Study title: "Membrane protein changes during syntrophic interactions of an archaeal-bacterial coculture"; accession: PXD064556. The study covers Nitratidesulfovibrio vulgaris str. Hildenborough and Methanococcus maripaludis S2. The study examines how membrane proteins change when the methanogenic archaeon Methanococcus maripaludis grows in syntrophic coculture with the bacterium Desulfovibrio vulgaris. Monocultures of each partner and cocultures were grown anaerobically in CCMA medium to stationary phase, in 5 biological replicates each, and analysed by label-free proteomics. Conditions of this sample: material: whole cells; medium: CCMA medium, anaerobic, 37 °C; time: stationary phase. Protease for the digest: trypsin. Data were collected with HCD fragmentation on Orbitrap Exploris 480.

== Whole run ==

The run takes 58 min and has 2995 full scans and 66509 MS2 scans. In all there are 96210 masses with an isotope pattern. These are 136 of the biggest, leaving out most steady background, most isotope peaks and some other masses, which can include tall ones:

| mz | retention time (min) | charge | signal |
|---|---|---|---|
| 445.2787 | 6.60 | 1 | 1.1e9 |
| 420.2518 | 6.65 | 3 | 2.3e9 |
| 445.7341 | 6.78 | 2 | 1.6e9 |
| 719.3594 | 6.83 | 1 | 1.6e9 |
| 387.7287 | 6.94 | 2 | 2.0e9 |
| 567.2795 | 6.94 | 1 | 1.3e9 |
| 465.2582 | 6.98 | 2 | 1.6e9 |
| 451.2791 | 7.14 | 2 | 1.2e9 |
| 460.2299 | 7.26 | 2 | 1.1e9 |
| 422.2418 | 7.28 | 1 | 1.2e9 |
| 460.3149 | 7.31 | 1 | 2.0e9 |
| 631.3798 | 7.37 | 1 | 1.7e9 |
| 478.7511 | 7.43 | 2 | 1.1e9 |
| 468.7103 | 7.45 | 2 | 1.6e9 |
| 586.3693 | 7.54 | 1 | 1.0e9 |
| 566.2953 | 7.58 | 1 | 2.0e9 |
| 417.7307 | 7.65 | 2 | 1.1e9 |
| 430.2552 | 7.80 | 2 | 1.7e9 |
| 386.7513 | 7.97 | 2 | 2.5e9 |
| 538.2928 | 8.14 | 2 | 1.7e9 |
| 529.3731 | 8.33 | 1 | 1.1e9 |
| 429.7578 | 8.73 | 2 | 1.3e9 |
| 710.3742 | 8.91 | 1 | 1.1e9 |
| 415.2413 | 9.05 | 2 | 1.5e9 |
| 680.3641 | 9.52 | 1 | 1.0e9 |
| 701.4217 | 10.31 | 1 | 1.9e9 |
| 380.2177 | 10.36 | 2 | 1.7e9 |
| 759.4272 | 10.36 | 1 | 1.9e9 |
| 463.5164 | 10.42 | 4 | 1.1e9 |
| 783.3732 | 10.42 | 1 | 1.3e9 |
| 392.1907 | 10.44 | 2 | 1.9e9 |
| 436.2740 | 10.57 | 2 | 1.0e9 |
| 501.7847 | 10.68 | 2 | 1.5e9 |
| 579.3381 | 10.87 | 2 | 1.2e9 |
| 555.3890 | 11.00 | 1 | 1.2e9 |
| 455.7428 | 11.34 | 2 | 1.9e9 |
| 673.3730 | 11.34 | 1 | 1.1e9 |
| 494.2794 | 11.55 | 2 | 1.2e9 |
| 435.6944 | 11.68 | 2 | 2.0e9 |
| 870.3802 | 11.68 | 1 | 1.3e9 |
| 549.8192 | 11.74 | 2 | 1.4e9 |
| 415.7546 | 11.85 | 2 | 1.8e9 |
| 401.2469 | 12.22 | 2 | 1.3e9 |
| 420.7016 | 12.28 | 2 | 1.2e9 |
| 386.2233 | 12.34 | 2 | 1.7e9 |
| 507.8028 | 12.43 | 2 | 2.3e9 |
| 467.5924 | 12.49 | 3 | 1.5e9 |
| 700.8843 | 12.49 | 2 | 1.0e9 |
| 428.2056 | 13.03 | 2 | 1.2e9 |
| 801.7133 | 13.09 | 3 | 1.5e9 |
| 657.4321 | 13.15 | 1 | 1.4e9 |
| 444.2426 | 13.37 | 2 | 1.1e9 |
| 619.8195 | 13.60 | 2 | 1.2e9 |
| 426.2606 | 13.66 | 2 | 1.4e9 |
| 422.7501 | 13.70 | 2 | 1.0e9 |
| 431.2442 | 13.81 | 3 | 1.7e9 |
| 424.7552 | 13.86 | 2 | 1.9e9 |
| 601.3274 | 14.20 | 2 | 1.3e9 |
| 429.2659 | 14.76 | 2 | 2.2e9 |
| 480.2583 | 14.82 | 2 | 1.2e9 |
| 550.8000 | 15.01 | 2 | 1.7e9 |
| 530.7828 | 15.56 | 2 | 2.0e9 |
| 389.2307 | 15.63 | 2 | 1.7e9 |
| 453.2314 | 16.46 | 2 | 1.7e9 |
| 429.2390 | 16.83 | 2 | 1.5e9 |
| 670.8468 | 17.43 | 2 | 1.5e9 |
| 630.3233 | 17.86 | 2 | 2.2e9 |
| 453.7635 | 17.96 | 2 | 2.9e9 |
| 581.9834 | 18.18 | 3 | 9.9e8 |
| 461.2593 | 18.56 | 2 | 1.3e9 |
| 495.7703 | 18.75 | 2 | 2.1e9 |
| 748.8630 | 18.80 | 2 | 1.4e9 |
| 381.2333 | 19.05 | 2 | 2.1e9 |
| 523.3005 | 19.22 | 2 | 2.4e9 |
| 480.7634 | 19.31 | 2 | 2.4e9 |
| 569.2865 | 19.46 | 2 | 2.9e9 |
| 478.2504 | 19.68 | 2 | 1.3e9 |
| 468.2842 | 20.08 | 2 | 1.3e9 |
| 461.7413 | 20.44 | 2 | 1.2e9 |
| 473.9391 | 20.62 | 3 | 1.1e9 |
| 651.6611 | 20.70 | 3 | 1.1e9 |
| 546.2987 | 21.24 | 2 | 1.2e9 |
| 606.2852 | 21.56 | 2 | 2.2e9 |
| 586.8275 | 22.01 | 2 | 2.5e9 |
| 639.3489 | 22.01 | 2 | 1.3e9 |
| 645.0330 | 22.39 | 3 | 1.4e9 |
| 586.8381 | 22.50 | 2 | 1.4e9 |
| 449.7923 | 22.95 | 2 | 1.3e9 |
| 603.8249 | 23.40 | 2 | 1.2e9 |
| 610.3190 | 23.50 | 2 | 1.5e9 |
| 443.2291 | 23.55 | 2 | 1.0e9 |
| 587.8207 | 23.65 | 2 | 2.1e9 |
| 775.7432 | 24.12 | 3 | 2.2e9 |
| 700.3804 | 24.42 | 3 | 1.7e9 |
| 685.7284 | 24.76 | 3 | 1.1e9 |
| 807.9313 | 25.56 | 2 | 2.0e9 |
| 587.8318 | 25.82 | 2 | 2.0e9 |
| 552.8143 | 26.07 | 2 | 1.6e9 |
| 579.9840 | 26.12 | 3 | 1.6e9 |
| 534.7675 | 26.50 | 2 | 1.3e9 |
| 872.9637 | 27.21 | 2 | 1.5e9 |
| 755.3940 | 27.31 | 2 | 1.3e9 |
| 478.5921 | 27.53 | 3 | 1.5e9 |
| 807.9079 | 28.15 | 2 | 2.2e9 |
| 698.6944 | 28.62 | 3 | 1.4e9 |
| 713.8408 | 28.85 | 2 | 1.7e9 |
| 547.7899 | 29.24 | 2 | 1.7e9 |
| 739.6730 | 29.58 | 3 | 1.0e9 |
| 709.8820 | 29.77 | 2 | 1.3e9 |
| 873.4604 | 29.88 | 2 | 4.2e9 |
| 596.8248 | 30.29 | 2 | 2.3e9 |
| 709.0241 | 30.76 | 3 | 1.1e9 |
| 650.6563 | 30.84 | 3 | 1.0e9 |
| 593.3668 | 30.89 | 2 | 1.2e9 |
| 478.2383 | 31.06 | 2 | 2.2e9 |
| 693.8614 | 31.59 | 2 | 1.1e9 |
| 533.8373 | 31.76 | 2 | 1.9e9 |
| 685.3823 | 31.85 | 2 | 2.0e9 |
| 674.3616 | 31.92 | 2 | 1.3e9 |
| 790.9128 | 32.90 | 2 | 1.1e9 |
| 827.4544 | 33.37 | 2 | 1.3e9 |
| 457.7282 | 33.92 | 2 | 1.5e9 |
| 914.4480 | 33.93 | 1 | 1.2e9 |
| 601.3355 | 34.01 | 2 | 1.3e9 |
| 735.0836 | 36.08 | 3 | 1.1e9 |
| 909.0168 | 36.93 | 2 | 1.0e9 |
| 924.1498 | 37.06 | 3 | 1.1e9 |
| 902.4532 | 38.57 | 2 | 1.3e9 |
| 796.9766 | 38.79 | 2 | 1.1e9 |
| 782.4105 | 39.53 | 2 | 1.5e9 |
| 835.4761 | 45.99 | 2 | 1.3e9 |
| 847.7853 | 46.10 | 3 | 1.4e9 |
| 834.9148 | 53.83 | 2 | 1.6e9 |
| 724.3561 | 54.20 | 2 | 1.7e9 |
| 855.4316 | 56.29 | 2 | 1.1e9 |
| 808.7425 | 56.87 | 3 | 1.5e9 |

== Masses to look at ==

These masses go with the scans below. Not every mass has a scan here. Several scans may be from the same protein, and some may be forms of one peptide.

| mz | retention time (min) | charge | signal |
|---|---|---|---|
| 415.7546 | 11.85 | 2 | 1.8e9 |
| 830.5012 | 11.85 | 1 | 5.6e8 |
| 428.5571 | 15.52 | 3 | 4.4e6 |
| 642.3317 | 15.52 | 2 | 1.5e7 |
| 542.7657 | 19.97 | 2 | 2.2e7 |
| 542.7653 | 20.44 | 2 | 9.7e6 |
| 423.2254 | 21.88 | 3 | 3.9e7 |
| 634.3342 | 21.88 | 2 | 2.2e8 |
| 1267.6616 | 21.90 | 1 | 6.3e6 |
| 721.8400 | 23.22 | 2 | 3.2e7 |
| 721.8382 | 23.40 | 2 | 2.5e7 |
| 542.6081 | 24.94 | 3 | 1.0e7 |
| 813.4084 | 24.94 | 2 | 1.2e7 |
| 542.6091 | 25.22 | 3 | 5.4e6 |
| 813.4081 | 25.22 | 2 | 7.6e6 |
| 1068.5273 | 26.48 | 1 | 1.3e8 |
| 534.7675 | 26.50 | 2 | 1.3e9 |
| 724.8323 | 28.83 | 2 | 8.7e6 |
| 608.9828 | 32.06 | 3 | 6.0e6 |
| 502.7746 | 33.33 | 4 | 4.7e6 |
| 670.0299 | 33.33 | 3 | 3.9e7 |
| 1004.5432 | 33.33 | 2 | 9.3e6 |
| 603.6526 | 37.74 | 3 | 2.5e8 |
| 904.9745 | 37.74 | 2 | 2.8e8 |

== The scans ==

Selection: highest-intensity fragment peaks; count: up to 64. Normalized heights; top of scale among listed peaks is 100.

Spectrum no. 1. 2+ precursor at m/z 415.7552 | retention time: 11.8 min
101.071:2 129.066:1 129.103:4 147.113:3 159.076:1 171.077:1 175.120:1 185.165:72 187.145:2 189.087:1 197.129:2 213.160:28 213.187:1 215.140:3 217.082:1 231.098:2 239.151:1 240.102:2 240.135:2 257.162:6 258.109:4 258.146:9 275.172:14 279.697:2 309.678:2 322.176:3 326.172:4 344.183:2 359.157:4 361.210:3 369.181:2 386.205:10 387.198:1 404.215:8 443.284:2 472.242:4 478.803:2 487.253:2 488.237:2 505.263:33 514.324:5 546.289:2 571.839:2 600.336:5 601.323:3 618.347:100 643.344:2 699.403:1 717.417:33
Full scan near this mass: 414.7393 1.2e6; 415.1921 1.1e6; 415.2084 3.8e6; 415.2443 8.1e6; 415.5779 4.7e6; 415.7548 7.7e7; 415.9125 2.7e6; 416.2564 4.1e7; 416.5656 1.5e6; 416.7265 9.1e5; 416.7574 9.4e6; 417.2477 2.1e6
Fragment assignments:
mz,ion
147.113,y1
275.172,y2
404.215,y3
505.263,y4
618.347,y5
309.678,y5++
717.417,y6
213.160,b2
129.103,y1-H2O
257.162,y2-H2O
258.146,y2-NH3
386.205,y3-H2O
487.253,y4-H2O
488.237,y4-NH3
600.336,y5-H2O
601.323,y5-NH3
699.403,y6-H2O
185.165,a2
187.145,int(IT-CO)
197.129,int(IT-H2O)
215.140,int(IT)
231.098,int(TE)
258.109,int(EQ)
326.172,int(ITE-H2O)
344.183,int(ITE)
359.157,int(TEQ)
472.242,int(ITEQ)
101.071,Q immonium
Putative peptide: IVITEQK
Assignment confidence: firm, 99%
Competing matches: -
Protein: F420-dependent methylenetetrahydromethanopterin dehydrogenase (mtd, Q6M099, Methanococcus maripaludis)

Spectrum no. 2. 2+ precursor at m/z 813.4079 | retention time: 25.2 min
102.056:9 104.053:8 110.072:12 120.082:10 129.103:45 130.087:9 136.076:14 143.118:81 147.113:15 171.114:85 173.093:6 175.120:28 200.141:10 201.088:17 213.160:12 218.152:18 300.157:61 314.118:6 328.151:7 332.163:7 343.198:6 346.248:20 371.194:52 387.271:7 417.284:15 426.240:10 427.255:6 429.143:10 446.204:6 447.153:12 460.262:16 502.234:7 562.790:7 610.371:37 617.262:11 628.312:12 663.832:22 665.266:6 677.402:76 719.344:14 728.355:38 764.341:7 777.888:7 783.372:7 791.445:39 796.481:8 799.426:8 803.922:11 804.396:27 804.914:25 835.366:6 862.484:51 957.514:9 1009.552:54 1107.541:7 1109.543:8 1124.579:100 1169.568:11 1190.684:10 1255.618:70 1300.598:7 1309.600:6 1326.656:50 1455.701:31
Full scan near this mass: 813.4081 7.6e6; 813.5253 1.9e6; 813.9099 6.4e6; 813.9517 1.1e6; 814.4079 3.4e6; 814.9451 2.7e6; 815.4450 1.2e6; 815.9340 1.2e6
Fragment assignments:
mz,ion
147.113,y1
218.152,y2
346.248,y3
417.284,y4
677.402,y6
791.445,y7
862.484,y8
1009.552,y9
1124.579,y10
562.790,y10++
1255.618,y11
628.312,y11++
1326.656,y12
663.832,y12++
1455.701,y13
728.355,y13++
777.888,y14++
171.114,b2
300.157,b3
371.194,b4
502.234,b5
617.262,b6
835.366,b8
129.103,y1-H2O
130.087,y1-NH3
200.141,y2-H2O
719.344,y13-H2O++
143.118,a2
343.198,a4
804.396,prec-H2O++
173.093,int(EA-CO)
201.088,int(EA)
332.163,int(PYA)
446.204,int(ANPY)
447.153,int(EAMD)
102.056,E immonium
104.053,M immonium
120.082,F immonium
136.076,Y immonium
Putative peptide: AVEAMDFANPYAKAK
Assignment confidence: firm, 99%
Competing matches: -
Protein: F420-dependent methylenetetrahydromethanopterin dehydrogenase (mtd, Q6M099, Methanococcus maripaludis)

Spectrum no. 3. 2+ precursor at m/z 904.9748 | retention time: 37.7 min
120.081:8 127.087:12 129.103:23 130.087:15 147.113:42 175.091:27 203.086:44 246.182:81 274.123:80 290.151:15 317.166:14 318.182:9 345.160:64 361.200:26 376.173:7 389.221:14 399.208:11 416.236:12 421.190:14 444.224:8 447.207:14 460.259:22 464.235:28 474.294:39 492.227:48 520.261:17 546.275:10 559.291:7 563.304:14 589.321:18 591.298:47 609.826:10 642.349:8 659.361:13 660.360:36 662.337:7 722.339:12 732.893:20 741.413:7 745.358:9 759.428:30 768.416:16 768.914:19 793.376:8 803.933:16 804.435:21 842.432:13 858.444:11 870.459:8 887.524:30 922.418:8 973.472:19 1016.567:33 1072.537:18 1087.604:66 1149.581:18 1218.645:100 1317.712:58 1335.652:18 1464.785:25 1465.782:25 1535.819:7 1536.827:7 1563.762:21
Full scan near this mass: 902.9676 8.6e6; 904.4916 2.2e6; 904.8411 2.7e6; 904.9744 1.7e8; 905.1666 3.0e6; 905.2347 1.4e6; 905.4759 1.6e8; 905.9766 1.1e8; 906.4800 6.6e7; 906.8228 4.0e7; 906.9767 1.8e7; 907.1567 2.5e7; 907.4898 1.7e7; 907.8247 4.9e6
Fragment assignments:
mz,ion
147.113,y1
246.182,y2
474.294,y4
589.321,y5
660.360,y6
759.428,y7
887.524,y8
1016.567,y9
1087.604,y10
1218.645,y11
609.826,y11++
1317.712,y12
659.361,y12++
1464.785,y13
732.893,y13++
1535.819,y14
768.416,y14++
803.933,y15++
203.086,b2
274.123,b3
345.160,b4
492.227,b5
591.298,b6
722.339,b7
793.376,b8
922.418,b9
1149.581,b11
1335.652,b13
1563.762,b15
129.103,y1-H2O
130.087,y1-NH3
642.349,y6-H2O
741.413,y7-H2O
175.091,a2
317.166,a4
464.235,a5
563.304,a6
290.151,int(AAF)
318.182,int(AFV)
389.221,int(AAFV)
421.190,int(MAAF)
120.081,F immonium
768.914,y14++ isotope
804.435,y15++ isotope
1465.782,y13 isotope
1536.827,y14 isotope
Putative peptide: AMAAFVMAEKVADIDVK
Assignment confidence: firm, 99%
Competing matches: -
Protein: F420-dependent methylenetetrahydromethanopterin dehydrogenase (mtd, Q6M099, Methanococcus maripaludis)

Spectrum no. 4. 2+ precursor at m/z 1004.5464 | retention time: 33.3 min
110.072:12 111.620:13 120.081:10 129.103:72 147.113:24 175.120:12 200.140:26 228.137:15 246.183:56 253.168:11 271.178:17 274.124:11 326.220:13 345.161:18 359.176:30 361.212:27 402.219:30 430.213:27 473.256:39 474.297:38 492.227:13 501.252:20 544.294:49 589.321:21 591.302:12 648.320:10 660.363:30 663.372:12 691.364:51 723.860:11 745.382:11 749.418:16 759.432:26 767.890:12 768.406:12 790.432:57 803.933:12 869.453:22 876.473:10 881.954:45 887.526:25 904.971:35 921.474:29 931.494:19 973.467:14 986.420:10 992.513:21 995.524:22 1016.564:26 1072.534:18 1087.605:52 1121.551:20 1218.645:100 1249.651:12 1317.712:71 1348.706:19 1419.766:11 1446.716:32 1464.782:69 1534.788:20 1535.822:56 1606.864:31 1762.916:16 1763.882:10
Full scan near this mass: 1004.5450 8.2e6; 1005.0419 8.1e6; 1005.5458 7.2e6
Compared with scan 3, the neutral mass is about 199.14 Da heavier. The peaks in common include scan 3's y8, y9, y10, y11, y12, y13, y14 and y15++. Moved by the same mass: scan 3's b2 to 402.219 (b4 here), b3 to 473.256 (b5 here), b4 to 544.294 (b6 here), b5 to 691.364 (b7 here), b6 to 790.432 (b8 here).
Fragment assignments:
mz,ion
147.113,y1
246.183,y2
361.212,y3
474.297,y4
589.321,y5
660.363,y6
759.432,y7
887.526,y8
1016.564,y9
1087.605,y10
1218.645,y11
1317.712,y12
1464.782,y13
1535.822,y14
1606.864,y15
803.933,y15++
869.453,y16++
904.971,y17++
200.140,b2
271.178,b3
402.219,b4
473.256,b5
544.294,b6
691.364,b7
790.432,b8
921.474,b9
992.513,b10
1121.551,b11
1249.651,b12
1348.706,b13
1419.766,b14
1534.788,b15
767.890,b15++
881.954,b17++
931.494,b18++
129.103,y1-H2O
253.168,b3-H2O
663.372,a7
995.524,prec-H2O++
274.124,int(AMA)
345.161,int(AMAA)
120.081,F immonium
Putative peptide: AKAMAAFVMAEKVADIDVK
Assignment confidence: firm, 99%
Competing matches: -
Protein: F420-dependent methylenetetrahydromethanopterin dehydrogenase (mtd, Q6M099, Methanococcus maripaludis)

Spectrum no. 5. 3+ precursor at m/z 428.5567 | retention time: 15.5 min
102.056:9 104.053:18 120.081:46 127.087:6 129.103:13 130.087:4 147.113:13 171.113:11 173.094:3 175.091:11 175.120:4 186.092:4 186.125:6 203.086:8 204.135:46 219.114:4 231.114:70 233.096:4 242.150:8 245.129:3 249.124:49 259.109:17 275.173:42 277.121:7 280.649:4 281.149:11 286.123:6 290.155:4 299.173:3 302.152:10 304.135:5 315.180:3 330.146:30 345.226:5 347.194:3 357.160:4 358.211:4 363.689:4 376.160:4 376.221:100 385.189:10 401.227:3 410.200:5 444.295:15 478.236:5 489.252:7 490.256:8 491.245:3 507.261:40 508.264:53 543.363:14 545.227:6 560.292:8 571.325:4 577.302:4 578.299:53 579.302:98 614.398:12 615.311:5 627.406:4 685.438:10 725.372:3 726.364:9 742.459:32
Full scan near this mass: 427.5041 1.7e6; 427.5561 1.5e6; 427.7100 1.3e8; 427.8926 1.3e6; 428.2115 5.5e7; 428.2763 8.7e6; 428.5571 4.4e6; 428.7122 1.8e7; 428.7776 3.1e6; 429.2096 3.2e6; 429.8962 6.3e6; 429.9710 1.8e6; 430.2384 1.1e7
Fragment assignments:
mz,ion
147.113,y1
347.194,y3
478.236,y4
577.302,y5
489.252,b5
245.129,b5++
560.292,b6
280.649,b6++
129.103,y1-H2O
130.087,y1-NH3
127.087,b3-H2O++
102.056,E immonium
104.053,M immonium
120.081,F immonium
Putative peptide: AKAM[Oxidation]AAFVMAEK
Assignment confidence: good, 90%
Competing matches: -
Protein: F420-dependent methylenetetrahydromethanopterin dehydrogenase (mtd, Q6M099, Methanococcus maripaludis)
Likely co-fragmented peptide: IGAAVVVAR, charge 2, m/z 428.28; its peaks: b2 171.113, y1 175.120, b3 242.150, y3 345.226, y4 444.295, y5 543.363, y6 614.398, y7 685.438, y8 742.459

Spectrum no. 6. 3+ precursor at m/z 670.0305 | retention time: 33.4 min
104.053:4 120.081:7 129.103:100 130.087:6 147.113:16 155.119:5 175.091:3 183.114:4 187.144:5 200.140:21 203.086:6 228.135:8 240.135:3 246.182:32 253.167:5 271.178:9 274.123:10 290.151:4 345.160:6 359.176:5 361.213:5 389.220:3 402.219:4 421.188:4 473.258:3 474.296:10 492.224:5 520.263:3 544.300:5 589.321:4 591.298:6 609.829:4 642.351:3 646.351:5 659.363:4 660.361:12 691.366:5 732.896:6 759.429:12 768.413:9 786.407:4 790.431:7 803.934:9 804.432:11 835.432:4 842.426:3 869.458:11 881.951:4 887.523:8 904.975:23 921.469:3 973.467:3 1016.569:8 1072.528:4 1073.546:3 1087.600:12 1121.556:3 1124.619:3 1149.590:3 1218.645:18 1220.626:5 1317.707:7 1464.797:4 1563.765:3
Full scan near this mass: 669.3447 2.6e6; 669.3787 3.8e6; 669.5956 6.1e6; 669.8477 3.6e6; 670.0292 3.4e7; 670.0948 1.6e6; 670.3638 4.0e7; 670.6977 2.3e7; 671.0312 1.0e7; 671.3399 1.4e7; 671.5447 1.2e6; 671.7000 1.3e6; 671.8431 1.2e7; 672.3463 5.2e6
Same neutral mass as scan 4, at another charge and at about the same time. Recurring here: scan 4's y9, y10, y11, y12, y13, y15++, y16++ and y17++.
Fragment assignments:
mz,ion
147.113,y1
246.182,y2
361.213,y3
474.296,y4
589.321,y5
660.361,y6
759.429,y7
887.523,y8
1016.569,y9
1087.600,y10
1218.645,y11
609.829,y11++
1317.707,y12
659.363,y12++
1464.797,y13
732.896,y13++
768.413,y14++
803.934,y15++
869.458,y16++
904.975,y17++
646.351,y18+++
200.140,b2
271.178,b3
402.219,b4
473.258,b5
544.300,b6
691.366,b7
790.431,b8
921.469,b9
1121.556,b11
881.951,b17++
129.103,y1-H2O
130.087,y1-NH3
642.351,y6-H2O
183.114,b2-NH3
253.167,b3-H2O
175.091,int(AM-CO)
203.086,int(AM)
274.123,int(AMA)
290.151,int(AAF)
345.160,int(AMAA)
389.220,int(AAFV)
104.053,M immonium
120.081,F immonium
804.432,y15++ isotope
Putative peptide: AKAMAAFVMAEKVADIDVK
Assignment confidence: firm, 99%
Competing matches: -
Protein: F420-dependent methylenetetrahydromethanopterin dehydrogenase (mtd, Q6M099, Methanococcus maripaludis)

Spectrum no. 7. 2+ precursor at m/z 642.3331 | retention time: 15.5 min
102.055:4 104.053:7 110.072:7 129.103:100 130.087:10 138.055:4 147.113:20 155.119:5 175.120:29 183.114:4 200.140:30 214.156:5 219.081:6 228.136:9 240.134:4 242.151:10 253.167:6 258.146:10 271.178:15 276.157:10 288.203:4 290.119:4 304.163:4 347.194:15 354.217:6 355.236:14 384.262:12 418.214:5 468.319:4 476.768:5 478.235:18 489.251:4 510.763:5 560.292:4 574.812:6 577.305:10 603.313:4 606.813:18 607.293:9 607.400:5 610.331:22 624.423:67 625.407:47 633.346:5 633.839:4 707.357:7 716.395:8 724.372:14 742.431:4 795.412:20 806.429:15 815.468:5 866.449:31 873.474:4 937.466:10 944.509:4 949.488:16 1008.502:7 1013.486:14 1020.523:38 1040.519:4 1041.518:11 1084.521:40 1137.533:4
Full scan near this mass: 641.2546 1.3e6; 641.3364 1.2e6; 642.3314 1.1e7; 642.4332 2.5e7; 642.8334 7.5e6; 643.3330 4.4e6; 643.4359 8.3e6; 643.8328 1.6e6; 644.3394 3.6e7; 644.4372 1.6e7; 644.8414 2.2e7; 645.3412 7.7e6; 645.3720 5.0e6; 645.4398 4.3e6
The same neutral mass as scan 5, at another charge and at about the same time. Recurring here: scan 5's b5, b6, y1, y3, y4 and y5.
Fragment assignments:
mz,ion
147.113,y1
276.157,y2
347.194,y3
478.235,y4
577.305,y5
724.372,y6
795.412,y7
866.449,y8
1013.486,y9
1084.521,y10
606.813,y11++
200.140,b2
271.178,b3
418.214,b4
489.251,b5
560.292,b6
707.357,b7
806.429,b8
937.466,b9
1008.502,b10
129.103,y1-H2O
130.087,y1-NH3
258.146,y2-H2O
949.488,y9-CH4SO
1020.523,y10-CH4SO
574.812,y11-CH4SO++
183.114,b2-NH3
253.167,b3-H2O
354.217,b4-CH4SO
742.431,b8-CH4SO
873.474,b9-CH4SO
944.509,b10-CH4SO
610.331,prec-CH4SO++
219.081,int(AM[Oxidation])
290.119,int(AM[Oxidation]A)
102.055,E immonium
104.053,M immonium
Putative peptide: AKAM[Oxidation]AAFVMAEK
Assignment confidence: firm, 99%
Competing matches: -
Protein: F420-dependent methylenetetrahydromethanopterin dehydrogenase (mtd, Q6M099, Methanococcus maripaludis)

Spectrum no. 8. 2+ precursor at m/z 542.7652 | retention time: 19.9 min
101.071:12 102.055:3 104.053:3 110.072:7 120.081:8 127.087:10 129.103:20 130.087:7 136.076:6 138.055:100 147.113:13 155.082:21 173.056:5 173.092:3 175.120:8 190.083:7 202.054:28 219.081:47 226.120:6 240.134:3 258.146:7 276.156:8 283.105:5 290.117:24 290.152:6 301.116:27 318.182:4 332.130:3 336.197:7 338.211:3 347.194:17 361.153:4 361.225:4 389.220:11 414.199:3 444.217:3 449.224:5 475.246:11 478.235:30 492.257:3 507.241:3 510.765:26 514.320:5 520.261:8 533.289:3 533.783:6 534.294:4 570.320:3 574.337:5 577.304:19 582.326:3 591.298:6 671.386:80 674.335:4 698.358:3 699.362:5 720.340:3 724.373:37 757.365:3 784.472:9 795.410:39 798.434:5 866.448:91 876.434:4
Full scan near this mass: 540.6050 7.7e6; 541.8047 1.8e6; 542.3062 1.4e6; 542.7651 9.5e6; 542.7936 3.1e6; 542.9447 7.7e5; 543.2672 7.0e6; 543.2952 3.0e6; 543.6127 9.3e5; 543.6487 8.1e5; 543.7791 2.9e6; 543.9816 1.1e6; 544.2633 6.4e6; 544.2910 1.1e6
Compared with scan 5, the neutral mass is about 199.13 Da lighter. The peaks in common include that scan's y1, y3, y4 and y5. Moved by the same mass: scan 5's b5 to 290.117 (b3 here), b6 to 361.153 (b4 here).
Fragment assignments:
mz,ion
147.113,y1
276.156,y2
347.194,y3
478.235,y4
577.304,y5
724.373,y6
795.410,y7
866.448,y8
507.241,y9++
219.081,b2
290.117,b3
361.153,b4
129.103,y1-H2O
130.087,y1-NH3
258.146,y2-H2O
475.246,y9-CH4SO++
155.082,b2-CH4SO
226.120,b3-CH4SO
674.335,b7-CH4SO
510.765,prec-CH4SO++
290.152,int(AAF)
318.182,int(AFV)
332.130,int(MAE)
389.220,int(AAFV)
449.224,int(AFVM)
102.055,E immonium
104.053,M immonium
120.081,F immonium
Putative peptide: AM[Oxidation]AAFVMAEK
Assignment confidence: firm, 99%
Competing matches: -
Protein: F420-dependent methylenetetrahydromethanopterin dehydrogenase (mtd, Q6M099, Methanococcus maripaludis)
Likely co-fragmented peptide: DGQLPGALASR, charge 2, m/z 542.79; its peaks: b2 173.056, y1 175.120, b3 301.116, b4 414.199, y6 574.337, y7 671.386, y8 784.472

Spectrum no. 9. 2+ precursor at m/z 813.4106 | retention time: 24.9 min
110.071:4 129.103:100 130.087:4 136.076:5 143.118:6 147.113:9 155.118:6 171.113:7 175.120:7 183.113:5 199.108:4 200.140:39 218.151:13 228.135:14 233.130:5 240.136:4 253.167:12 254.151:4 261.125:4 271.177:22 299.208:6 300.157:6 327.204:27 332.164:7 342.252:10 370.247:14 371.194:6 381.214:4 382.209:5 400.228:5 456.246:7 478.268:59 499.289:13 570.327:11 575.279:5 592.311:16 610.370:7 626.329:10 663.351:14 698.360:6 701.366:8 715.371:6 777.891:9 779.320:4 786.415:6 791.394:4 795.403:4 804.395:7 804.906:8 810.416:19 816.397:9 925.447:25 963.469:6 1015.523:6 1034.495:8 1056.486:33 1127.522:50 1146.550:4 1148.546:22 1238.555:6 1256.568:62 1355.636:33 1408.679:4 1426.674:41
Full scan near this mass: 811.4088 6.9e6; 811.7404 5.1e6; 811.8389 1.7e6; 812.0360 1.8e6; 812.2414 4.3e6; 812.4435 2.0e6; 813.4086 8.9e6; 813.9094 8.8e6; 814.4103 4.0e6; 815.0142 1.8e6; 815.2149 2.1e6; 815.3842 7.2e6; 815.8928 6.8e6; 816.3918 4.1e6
Same precursor as scan 2 and at about the same time. Recurring here: scan 2's b2, b3, b4, y1, y2 and y14++.
Fragment assignments:
mz,ion
147.113,y1
218.151,y2
777.891,y14++
171.113,b2
300.157,b3
371.194,b4
1408.679,b13
129.103,y1-H2O
130.087,y1-NH3
200.140,y2-H2O
143.118,a2
804.395,prec-H2O++
136.076,Y immonium
Putative peptide: AVEAMDFANPYAKAK
Assignment confidence: good, 90%
Competing matches: -
Protein: F420-dependent methylenetetrahydromethanopterin dehydrogenase (mtd, Q6M099, Methanococcus maripaludis)

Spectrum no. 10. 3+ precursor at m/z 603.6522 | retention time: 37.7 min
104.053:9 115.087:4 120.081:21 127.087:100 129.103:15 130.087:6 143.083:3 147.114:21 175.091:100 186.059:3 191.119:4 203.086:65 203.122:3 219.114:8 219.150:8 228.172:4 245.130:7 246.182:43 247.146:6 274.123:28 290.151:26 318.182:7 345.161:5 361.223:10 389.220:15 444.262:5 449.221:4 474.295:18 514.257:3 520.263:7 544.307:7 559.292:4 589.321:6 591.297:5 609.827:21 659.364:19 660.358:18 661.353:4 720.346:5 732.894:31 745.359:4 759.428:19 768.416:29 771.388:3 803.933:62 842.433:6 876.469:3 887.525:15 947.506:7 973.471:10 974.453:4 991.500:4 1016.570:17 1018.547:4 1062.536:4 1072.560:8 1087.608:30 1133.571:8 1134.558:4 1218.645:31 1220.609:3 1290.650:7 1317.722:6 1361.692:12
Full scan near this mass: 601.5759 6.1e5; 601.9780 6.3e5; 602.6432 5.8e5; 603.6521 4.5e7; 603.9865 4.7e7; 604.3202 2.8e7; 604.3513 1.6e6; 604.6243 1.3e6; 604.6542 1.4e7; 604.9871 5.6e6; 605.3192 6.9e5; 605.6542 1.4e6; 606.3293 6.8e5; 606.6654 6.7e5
The same neutral mass as scan 3, in a different charge state and at about the same time. Shared peaks include that scan's y10, y11, y11++, y12, y12++, y13++, y14++ and y15++.
Fragment assignments:
mz,ion
147.114,y1
246.182,y2
474.295,y4
589.321,y5
660.358,y6
759.428,y7
887.525,y8
444.262,y8++
1016.570,y9
1087.608,y10
544.307,y10++
1218.645,y11
609.827,y11++
1317.722,y12
659.364,y12++
732.894,y13++
768.416,y14++
803.933,y15++
203.086,b2
274.123,b3
345.161,b4
591.297,b6
129.103,y1-H2O
130.087,y1-NH3
228.172,y2-H2O
175.091,a2
115.087,int(AA-CO)
143.083,int(AA)
191.119,int(AF-CO)
219.114,int(AF)
219.150,int(FV-CO)
247.146,int(FV)
290.151,int(AAF)
318.182,int(AFV)
389.220,int(AAFV)
449.221,int(AFVM)
104.053,M immonium
120.081,F immonium
Putative peptide: AMAAFVMAEKVADIDVK
Assignment confidence: firm, 99%
Competing matches: -
Protein: F420-dependent methylenetetrahydromethanopterin dehydrogenase (mtd, Q6M099, Methanococcus maripaludis)

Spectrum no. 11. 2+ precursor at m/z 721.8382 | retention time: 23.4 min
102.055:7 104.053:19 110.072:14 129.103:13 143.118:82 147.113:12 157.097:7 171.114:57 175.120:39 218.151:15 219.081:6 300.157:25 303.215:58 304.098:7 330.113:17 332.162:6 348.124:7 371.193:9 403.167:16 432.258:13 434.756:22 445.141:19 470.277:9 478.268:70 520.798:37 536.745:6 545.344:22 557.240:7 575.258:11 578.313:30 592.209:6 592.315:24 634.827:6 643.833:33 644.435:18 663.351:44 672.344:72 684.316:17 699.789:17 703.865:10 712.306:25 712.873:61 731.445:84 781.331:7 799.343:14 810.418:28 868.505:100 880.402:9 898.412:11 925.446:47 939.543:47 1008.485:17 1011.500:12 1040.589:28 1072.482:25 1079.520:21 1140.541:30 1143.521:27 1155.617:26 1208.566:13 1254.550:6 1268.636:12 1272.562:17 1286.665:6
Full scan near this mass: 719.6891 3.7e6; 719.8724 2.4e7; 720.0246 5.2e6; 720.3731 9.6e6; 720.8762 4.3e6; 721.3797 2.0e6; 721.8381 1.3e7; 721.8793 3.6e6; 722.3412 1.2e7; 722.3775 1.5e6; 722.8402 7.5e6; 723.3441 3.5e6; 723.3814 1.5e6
Compared with scan 2, the neutral mass is about 183.14 Da lighter. The peaks in common include scan 2's b2, b3, b4, y1 and y2. Moved by the same mass, divided by the ion's charge: that scan's y11 to 1072.482 (y9 here), y11++ to 536.745 (y9++ here), y12 to 1143.521 (y10 here), y13 to 1272.562 (y11 here).
Fragment assignments:
mz,ion
147.113,y1
218.151,y2
478.268,y4
592.315,y5
663.351,y6
810.418,y7
925.446,y8
1072.482,y9
536.745,y9++
1143.521,y10
1272.562,y11
171.114,b2
300.157,b3
371.193,b4
129.103,y1-H2O
1008.485,y9-CH4SO
1079.520,y10-CH4SO
1208.566,y11-CH4SO
1254.550,y11-H2O
143.118,a2
330.113,int(EAM[Oxidation]-H2O)
332.162,int(PYA)
348.124,int(EAM[Oxidation])
102.055,E immonium
104.053,M immonium
Putative peptide: AVEAM[Oxidation]DFANPYAK
Assignment confidence: firm, 99%
Competing matches: -
Protein: F420-dependent methylenetetrahydromethanopterin dehydrogenase (mtd, Q6M099, Methanococcus maripaludis)

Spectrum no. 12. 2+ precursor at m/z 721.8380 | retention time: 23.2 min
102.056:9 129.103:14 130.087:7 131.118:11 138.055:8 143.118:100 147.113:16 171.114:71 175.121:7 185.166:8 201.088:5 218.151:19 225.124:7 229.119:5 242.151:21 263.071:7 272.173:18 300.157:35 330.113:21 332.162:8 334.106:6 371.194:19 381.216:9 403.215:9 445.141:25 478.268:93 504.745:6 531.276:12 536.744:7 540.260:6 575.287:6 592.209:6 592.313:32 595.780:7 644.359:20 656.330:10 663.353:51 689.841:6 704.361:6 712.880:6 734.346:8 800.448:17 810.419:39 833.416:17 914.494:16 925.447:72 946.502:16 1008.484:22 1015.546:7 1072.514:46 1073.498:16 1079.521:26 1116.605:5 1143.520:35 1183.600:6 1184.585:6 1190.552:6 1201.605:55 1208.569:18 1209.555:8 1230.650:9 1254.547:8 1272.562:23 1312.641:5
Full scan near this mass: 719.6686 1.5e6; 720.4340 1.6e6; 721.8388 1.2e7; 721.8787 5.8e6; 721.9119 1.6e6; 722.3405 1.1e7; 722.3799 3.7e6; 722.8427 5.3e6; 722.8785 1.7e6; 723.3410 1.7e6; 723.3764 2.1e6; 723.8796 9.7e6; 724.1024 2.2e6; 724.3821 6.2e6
The same precursor as scan 11 and at about the same time. Shared peaks include that scan's y4, y5, y6, y7, y8, y9++, y10 and y11.
Fragment assignments:
mz,ion
147.113,y1
218.151,y2
381.216,y3
478.268,y4
592.313,y5
663.353,y6
810.419,y7
925.447,y8
536.744,y9++
1143.520,y10
1272.562,y11
171.114,b2
300.157,b3
371.194,b4
129.103,y1-H2O
130.087,y1-NH3
575.287,y5-NH3
1008.484,y9-CH4SO
504.745,y9-CH4SO++
1079.521,y10-CH4SO
1208.569,y11-CH4SO
1254.547,y11-H2O
143.118,a2
689.841,prec-CH4SO++
201.088,int(EA)
229.119,int(VE)
263.071,int(M[Oxidation]D)
332.162,int(PYA)
334.106,int(AM[Oxidation]D)
102.056,E immonium
Putative peptide: AVEAM[Oxidation]DFANPYAK
Assignment confidence: firm, 99%
Competing matches: -
Protein: F420-dependent methylenetetrahydromethanopterin dehydrogenase (mtd, Q6M099, Methanococcus maripaludis)

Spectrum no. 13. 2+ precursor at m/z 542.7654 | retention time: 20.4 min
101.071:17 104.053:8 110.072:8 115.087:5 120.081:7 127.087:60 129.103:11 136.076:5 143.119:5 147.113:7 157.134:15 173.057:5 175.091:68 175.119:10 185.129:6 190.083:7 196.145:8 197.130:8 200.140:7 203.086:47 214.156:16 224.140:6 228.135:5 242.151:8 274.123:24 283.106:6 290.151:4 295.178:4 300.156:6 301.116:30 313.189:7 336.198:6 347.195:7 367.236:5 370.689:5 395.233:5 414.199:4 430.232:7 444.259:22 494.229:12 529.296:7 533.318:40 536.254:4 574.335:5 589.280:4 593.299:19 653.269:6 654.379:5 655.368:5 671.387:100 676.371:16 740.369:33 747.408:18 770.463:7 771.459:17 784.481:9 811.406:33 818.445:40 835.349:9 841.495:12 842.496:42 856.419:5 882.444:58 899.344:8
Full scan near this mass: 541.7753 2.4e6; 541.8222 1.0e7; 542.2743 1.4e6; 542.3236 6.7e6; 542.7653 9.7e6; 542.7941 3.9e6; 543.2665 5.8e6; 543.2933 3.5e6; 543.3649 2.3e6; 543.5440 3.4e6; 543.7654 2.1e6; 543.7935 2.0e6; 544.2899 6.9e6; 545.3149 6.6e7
Against scan 10, the neutral mass is about 724.42 Da lighter. Shared peaks include that scan's b2, b3 and y1. Shifted by that mass, divided by the ion's charge: scan 10's y11 to 494.229 (y4 here), y12 to 593.299 (y5 here), y13++ to 370.689 (y6++ here).
Fragment assignments:
mz,ion
147.113,y1
347.195,y3
494.229,y4
593.299,y5
740.369,y6
370.689,y6++
811.406,y7
882.444,y8
203.086,b2
274.123,b3
129.103,y1-H2O
430.232,y4-CH4SO
676.371,y6-CH4SO
747.408,y7-CH4SO
818.445,y8-CH4SO
175.091,a2
290.151,int(AAF)
104.053,M immonium
120.081,F immonium
Putative peptide: AMAAFVM[Oxidation]AEK
Assignment confidence: firm, 99%
Competing matches: -
Protein: F420-dependent methylenetetrahydromethanopterin dehydrogenase (mtd, Q6M099, Methanococcus maripaludis)
Likely co-fragmented peptide: QLAVQVPTAR, charge 2, m/z 541.82; its peaks: y1 175.119, b2 242.151, b3 313.189, y4 444.259, y6 671.387, y8 841.495

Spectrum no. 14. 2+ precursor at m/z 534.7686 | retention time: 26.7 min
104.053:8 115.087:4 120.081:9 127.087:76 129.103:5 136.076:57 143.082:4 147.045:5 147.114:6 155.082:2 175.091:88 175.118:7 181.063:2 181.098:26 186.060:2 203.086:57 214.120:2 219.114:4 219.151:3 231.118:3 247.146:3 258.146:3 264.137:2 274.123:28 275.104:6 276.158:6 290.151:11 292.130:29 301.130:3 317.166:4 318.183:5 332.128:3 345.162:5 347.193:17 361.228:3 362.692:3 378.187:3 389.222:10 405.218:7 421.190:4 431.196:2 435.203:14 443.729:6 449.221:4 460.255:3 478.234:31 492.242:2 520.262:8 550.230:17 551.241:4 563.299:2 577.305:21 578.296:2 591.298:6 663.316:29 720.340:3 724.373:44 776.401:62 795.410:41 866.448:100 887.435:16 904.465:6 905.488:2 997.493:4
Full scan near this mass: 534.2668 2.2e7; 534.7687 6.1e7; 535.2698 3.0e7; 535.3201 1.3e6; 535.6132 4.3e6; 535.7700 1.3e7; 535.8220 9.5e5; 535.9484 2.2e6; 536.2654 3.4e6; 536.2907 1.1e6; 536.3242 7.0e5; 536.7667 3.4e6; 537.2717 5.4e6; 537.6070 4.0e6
Against scan 8, the neutral mass is about 15.99 Da lighter. Shared peaks include scan 8's y1, y2, y3, y4, y5, y6, y7 and y8. Shifted by that mass: scan 8's b2 to 203.086, b3 to 274.123, b4 to 345.162.
Fragment assignments:
mz,ion
147.114,y1
276.158,y2
347.193,y3
478.234,y4
577.305,y5
724.373,y6
362.692,y6++
795.410,y7
866.448,y8
997.493,y9
203.086,b2
274.123,b3
345.162,b4
591.298,b6
129.103,y1-H2O
258.146,y2-H2O
175.091,a2
317.166,a4
563.299,a6
115.087,int(AA-CO)
143.082,int(AA)
219.114,int(AF)
219.151,int(FV-CO)
231.118,int(VM)
247.146,int(FV)
290.151,int(AAF)
318.183,int(AFV)
332.128,int(MAE)
378.187,int(FVM)
389.222,int(AAFV)
421.190,int(MAAF)
431.196,int(VMAE)
449.221,int(AFVM)
104.053,M immonium
120.081,F immonium
Putative peptide: AMAAFVMAEK
Assignment confidence: firm, 99%
Competing matches: -
Protein: F420-dependent methylenetetrahydromethanopterin dehydrogenase (mtd, Q6M099, Methanococcus maripaludis)

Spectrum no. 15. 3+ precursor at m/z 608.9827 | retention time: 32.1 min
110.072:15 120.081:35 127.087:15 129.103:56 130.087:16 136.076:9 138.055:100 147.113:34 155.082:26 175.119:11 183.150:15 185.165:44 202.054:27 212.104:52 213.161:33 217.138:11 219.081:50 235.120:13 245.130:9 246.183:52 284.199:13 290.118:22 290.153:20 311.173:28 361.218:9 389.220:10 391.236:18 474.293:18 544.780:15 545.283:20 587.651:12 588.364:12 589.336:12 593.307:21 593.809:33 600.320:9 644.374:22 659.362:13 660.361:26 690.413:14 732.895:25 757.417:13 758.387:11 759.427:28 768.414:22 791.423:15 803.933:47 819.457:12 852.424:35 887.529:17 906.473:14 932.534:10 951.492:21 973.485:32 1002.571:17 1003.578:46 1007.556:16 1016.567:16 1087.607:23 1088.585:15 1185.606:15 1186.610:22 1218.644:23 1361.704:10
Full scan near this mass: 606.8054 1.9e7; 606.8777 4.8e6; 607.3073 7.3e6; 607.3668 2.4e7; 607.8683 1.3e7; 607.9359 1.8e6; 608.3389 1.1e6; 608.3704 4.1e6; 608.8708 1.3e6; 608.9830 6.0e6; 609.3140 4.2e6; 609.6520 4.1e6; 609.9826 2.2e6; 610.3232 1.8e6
Compared with scan 3, the neutral mass is about 15.99 Da heavier. The peaks in common include scan 3's y8, y9, y10, y11, y12++, y13++, y14++ and y15++. Shifted by that mass: that scan's b2 to 219.081, b3 to 290.118.
Fragment assignments:
mz,ion
147.113,y1
246.183,y2
474.293,y4
660.361,y6
759.427,y7
887.529,y8
1016.567,y9
1087.607,y10
1218.644,y11
659.362,y12++
732.895,y13++
768.414,y14++
803.933,y15++
219.081,b2
290.118,b3
129.103,y1-H2O
130.087,y1-NH3
155.082,b2-CH4SO
587.651,prec-CH4SO+++
290.153,int(AAF)
389.220,int(AAFV)
120.081,F immonium
Putative peptide: AM[Oxidation]AAFVMAEKVADIDVK
Assignment confidence: firm, 99%
Competing matches: -
Protein: F420-dependent methylenetetrahydromethanopterin dehydrogenase (mtd, Q6M099, Methanococcus maripaludis)

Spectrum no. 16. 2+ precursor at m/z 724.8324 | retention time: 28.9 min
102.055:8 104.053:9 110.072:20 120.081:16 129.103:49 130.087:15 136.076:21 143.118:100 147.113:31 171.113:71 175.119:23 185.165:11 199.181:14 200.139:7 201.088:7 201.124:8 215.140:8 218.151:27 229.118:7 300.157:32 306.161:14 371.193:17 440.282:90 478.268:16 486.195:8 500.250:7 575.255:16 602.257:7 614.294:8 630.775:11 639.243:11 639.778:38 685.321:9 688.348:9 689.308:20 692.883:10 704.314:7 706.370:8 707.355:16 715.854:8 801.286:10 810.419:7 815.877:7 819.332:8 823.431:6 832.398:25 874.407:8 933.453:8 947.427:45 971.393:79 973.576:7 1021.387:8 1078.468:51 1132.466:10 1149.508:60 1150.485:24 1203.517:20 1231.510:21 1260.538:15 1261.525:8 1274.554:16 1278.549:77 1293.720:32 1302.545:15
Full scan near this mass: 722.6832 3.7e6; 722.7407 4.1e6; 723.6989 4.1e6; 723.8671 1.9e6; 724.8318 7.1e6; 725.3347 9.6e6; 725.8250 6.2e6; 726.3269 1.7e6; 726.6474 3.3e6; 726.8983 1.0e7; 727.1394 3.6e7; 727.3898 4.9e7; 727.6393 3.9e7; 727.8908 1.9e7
Compared with scan 11, this peptide measures about 5.99 Da heavier. The peaks in common include scan 11's b2, b3, b4, y1, y2, y4 and y7. Shifted by that mass: scan 11's y9 to 1078.468, y10 to 1149.508, y11 to 1278.549.
Fragment assignments:
mz,ion
147.113,y1
218.151,y2
478.268,y4
810.419,y7
947.427,y8
1078.468,y9
1149.508,y10
575.255,y10++
1278.549,y11
639.778,y11++
689.308,y12++
171.113,b2
300.157,b3
371.193,b4
639.243,b6
971.393,b9
1231.510,b11
1302.545,b12
129.103,y1-H2O
130.087,y1-NH3
200.139,y2-H2O
201.124,y2-NH3
1260.538,y11-H2O
1261.525,y11-NH3
630.775,y11-H2O++
143.118,a2
1203.517,a11
1274.554,a12
201.088,int(EA)
229.118,int(VE)
102.055,E immonium
104.053,M immonium
120.081,F immonium
136.076,Y immonium
Putative peptide: AVEAMDFANPYAK with a sodium ion in place of a proton (+21.982 Da); the site is not settled
Assignment confidence: good, 90%
Competing matches: -
Protein: F420-dependent methylenetetrahydromethanopterin dehydrogenase (mtd, Q6M099, Methanococcus maripaludis)

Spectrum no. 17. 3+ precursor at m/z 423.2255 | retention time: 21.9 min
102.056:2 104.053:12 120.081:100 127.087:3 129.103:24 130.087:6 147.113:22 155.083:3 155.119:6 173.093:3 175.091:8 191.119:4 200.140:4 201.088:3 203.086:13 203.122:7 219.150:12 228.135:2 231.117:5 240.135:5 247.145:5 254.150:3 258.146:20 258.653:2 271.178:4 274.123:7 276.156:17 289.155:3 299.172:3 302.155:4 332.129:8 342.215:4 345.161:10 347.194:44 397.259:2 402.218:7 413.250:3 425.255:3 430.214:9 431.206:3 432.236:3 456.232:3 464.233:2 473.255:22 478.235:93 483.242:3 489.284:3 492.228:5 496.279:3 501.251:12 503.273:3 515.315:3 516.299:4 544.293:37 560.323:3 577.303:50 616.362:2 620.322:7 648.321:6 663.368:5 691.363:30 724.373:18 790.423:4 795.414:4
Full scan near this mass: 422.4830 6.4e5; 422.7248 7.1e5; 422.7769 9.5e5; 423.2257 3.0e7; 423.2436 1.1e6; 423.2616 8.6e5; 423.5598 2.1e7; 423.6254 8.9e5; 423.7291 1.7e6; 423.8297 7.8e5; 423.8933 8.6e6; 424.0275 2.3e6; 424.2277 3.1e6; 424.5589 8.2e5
Against scan 5, the neutral mass is about 15.99 Da lighter. Shared peaks include scan 5's y1, y3, y4 and y5. Shifted by that mass: that scan's b5 to 473.255, b6 to 544.293.
Fragment assignments:
mz,ion
147.113,y1
276.156,y2
347.194,y3
478.235,y4
577.303,y5
289.155,y5++
724.373,y6
795.414,y7
200.140,b2
271.178,b3
402.218,b4
473.255,b5
544.293,b6
691.363,b7
790.423,b8
129.103,y1-H2O
130.087,y1-NH3
258.146,y2-H2O
254.150,b3-NH3
127.087,b3-H2O++
456.232,b5-NH3
516.299,a6
663.368,a7
173.093,int(AE-CO)
175.091,int(AM-CO)
201.088,int(AE)
203.086,int(AM)
203.122,int(VM-CO)
219.150,int(FV-CO)
231.117,int(VM)
247.145,int(FV)
274.123,int(AMA)
302.155,int(VMA)
332.129,int(MAE)
345.161,int(AMAA)
102.056,E immonium
104.053,M immonium
120.081,F immonium
Putative peptide: AKAMAAFVMAEK
Assignment confidence: firm, 99%
Competing matches: -
Protein: F420-dependent methylenetetrahydromethanopterin dehydrogenase (mtd, Q6M099, Methanococcus maripaludis)

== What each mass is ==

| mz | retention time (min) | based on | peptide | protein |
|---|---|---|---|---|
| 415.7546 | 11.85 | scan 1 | IVITEQK | mtd |
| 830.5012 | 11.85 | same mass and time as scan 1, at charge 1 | IVITEQK | mtd |
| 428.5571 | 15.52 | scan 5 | AKAM[Oxidation]AAFVMAEK | mtd |
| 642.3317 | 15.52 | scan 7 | AKAM[Oxidation]AAFVMAEK | mtd |
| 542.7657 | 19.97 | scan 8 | AM[Oxidation]AAFVMAEK | mtd |
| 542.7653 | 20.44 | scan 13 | AMAAFVM[Oxidation]AEK | mtd |
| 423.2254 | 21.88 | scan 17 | AKAMAAFVMAEK | mtd |
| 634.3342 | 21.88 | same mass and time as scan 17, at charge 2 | AKAMAAFVMAEK | mtd |
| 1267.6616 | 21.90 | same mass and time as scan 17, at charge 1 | AKAMAAFVMAEK | mtd |
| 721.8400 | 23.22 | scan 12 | AVEAM[Oxidation]DFANPYAK | mtd |
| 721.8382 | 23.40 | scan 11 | AVEAM[Oxidation]DFANPYAK | mtd |
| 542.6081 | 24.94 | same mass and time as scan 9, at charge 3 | AVEAMDFANPYAKAK | mtd |
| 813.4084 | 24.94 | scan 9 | AVEAMDFANPYAKAK | mtd |
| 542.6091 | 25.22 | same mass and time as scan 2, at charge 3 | AVEAMDFANPYAKAK | mtd |
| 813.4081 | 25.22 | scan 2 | AVEAMDFANPYAKAK | mtd |
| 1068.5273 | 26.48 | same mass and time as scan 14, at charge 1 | AMAAFVMAEK | mtd |
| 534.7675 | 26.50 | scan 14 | AMAAFVMAEK | mtd |
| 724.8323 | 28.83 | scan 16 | AVEAMDFANPYAK and a sodium ion in place of a proton (+21.982 Da), position not fixed by the fragments | mtd |
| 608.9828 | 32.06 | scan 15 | AM[Oxidation]AAFVMAEKVADIDVK | mtd |
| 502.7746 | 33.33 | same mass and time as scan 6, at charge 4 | AKAMAAFVMAEKVADIDVK | mtd |
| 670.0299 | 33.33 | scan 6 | AKAMAAFVMAEKVADIDVK | mtd |
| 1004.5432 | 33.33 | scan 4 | AKAMAAFVMAEKVADIDVK | mtd |
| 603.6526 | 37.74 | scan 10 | AMAAFVMAEKVADIDVK | mtd |
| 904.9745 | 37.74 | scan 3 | AMAAFVMAEKVADIDVK | mtd |

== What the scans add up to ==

- Scans 1, 2, 3, 4, 5, 6, 7, 8, 9, 10, 11, 12, 13, 14, 15, 16 and 17: 7 peptides of F420-dependent methylenetetrahydromethanopterin dehydrogenase (mtd, Q6M099, Methanococcus maripaludis). These scans cover residues 175-213 of its 277 residues.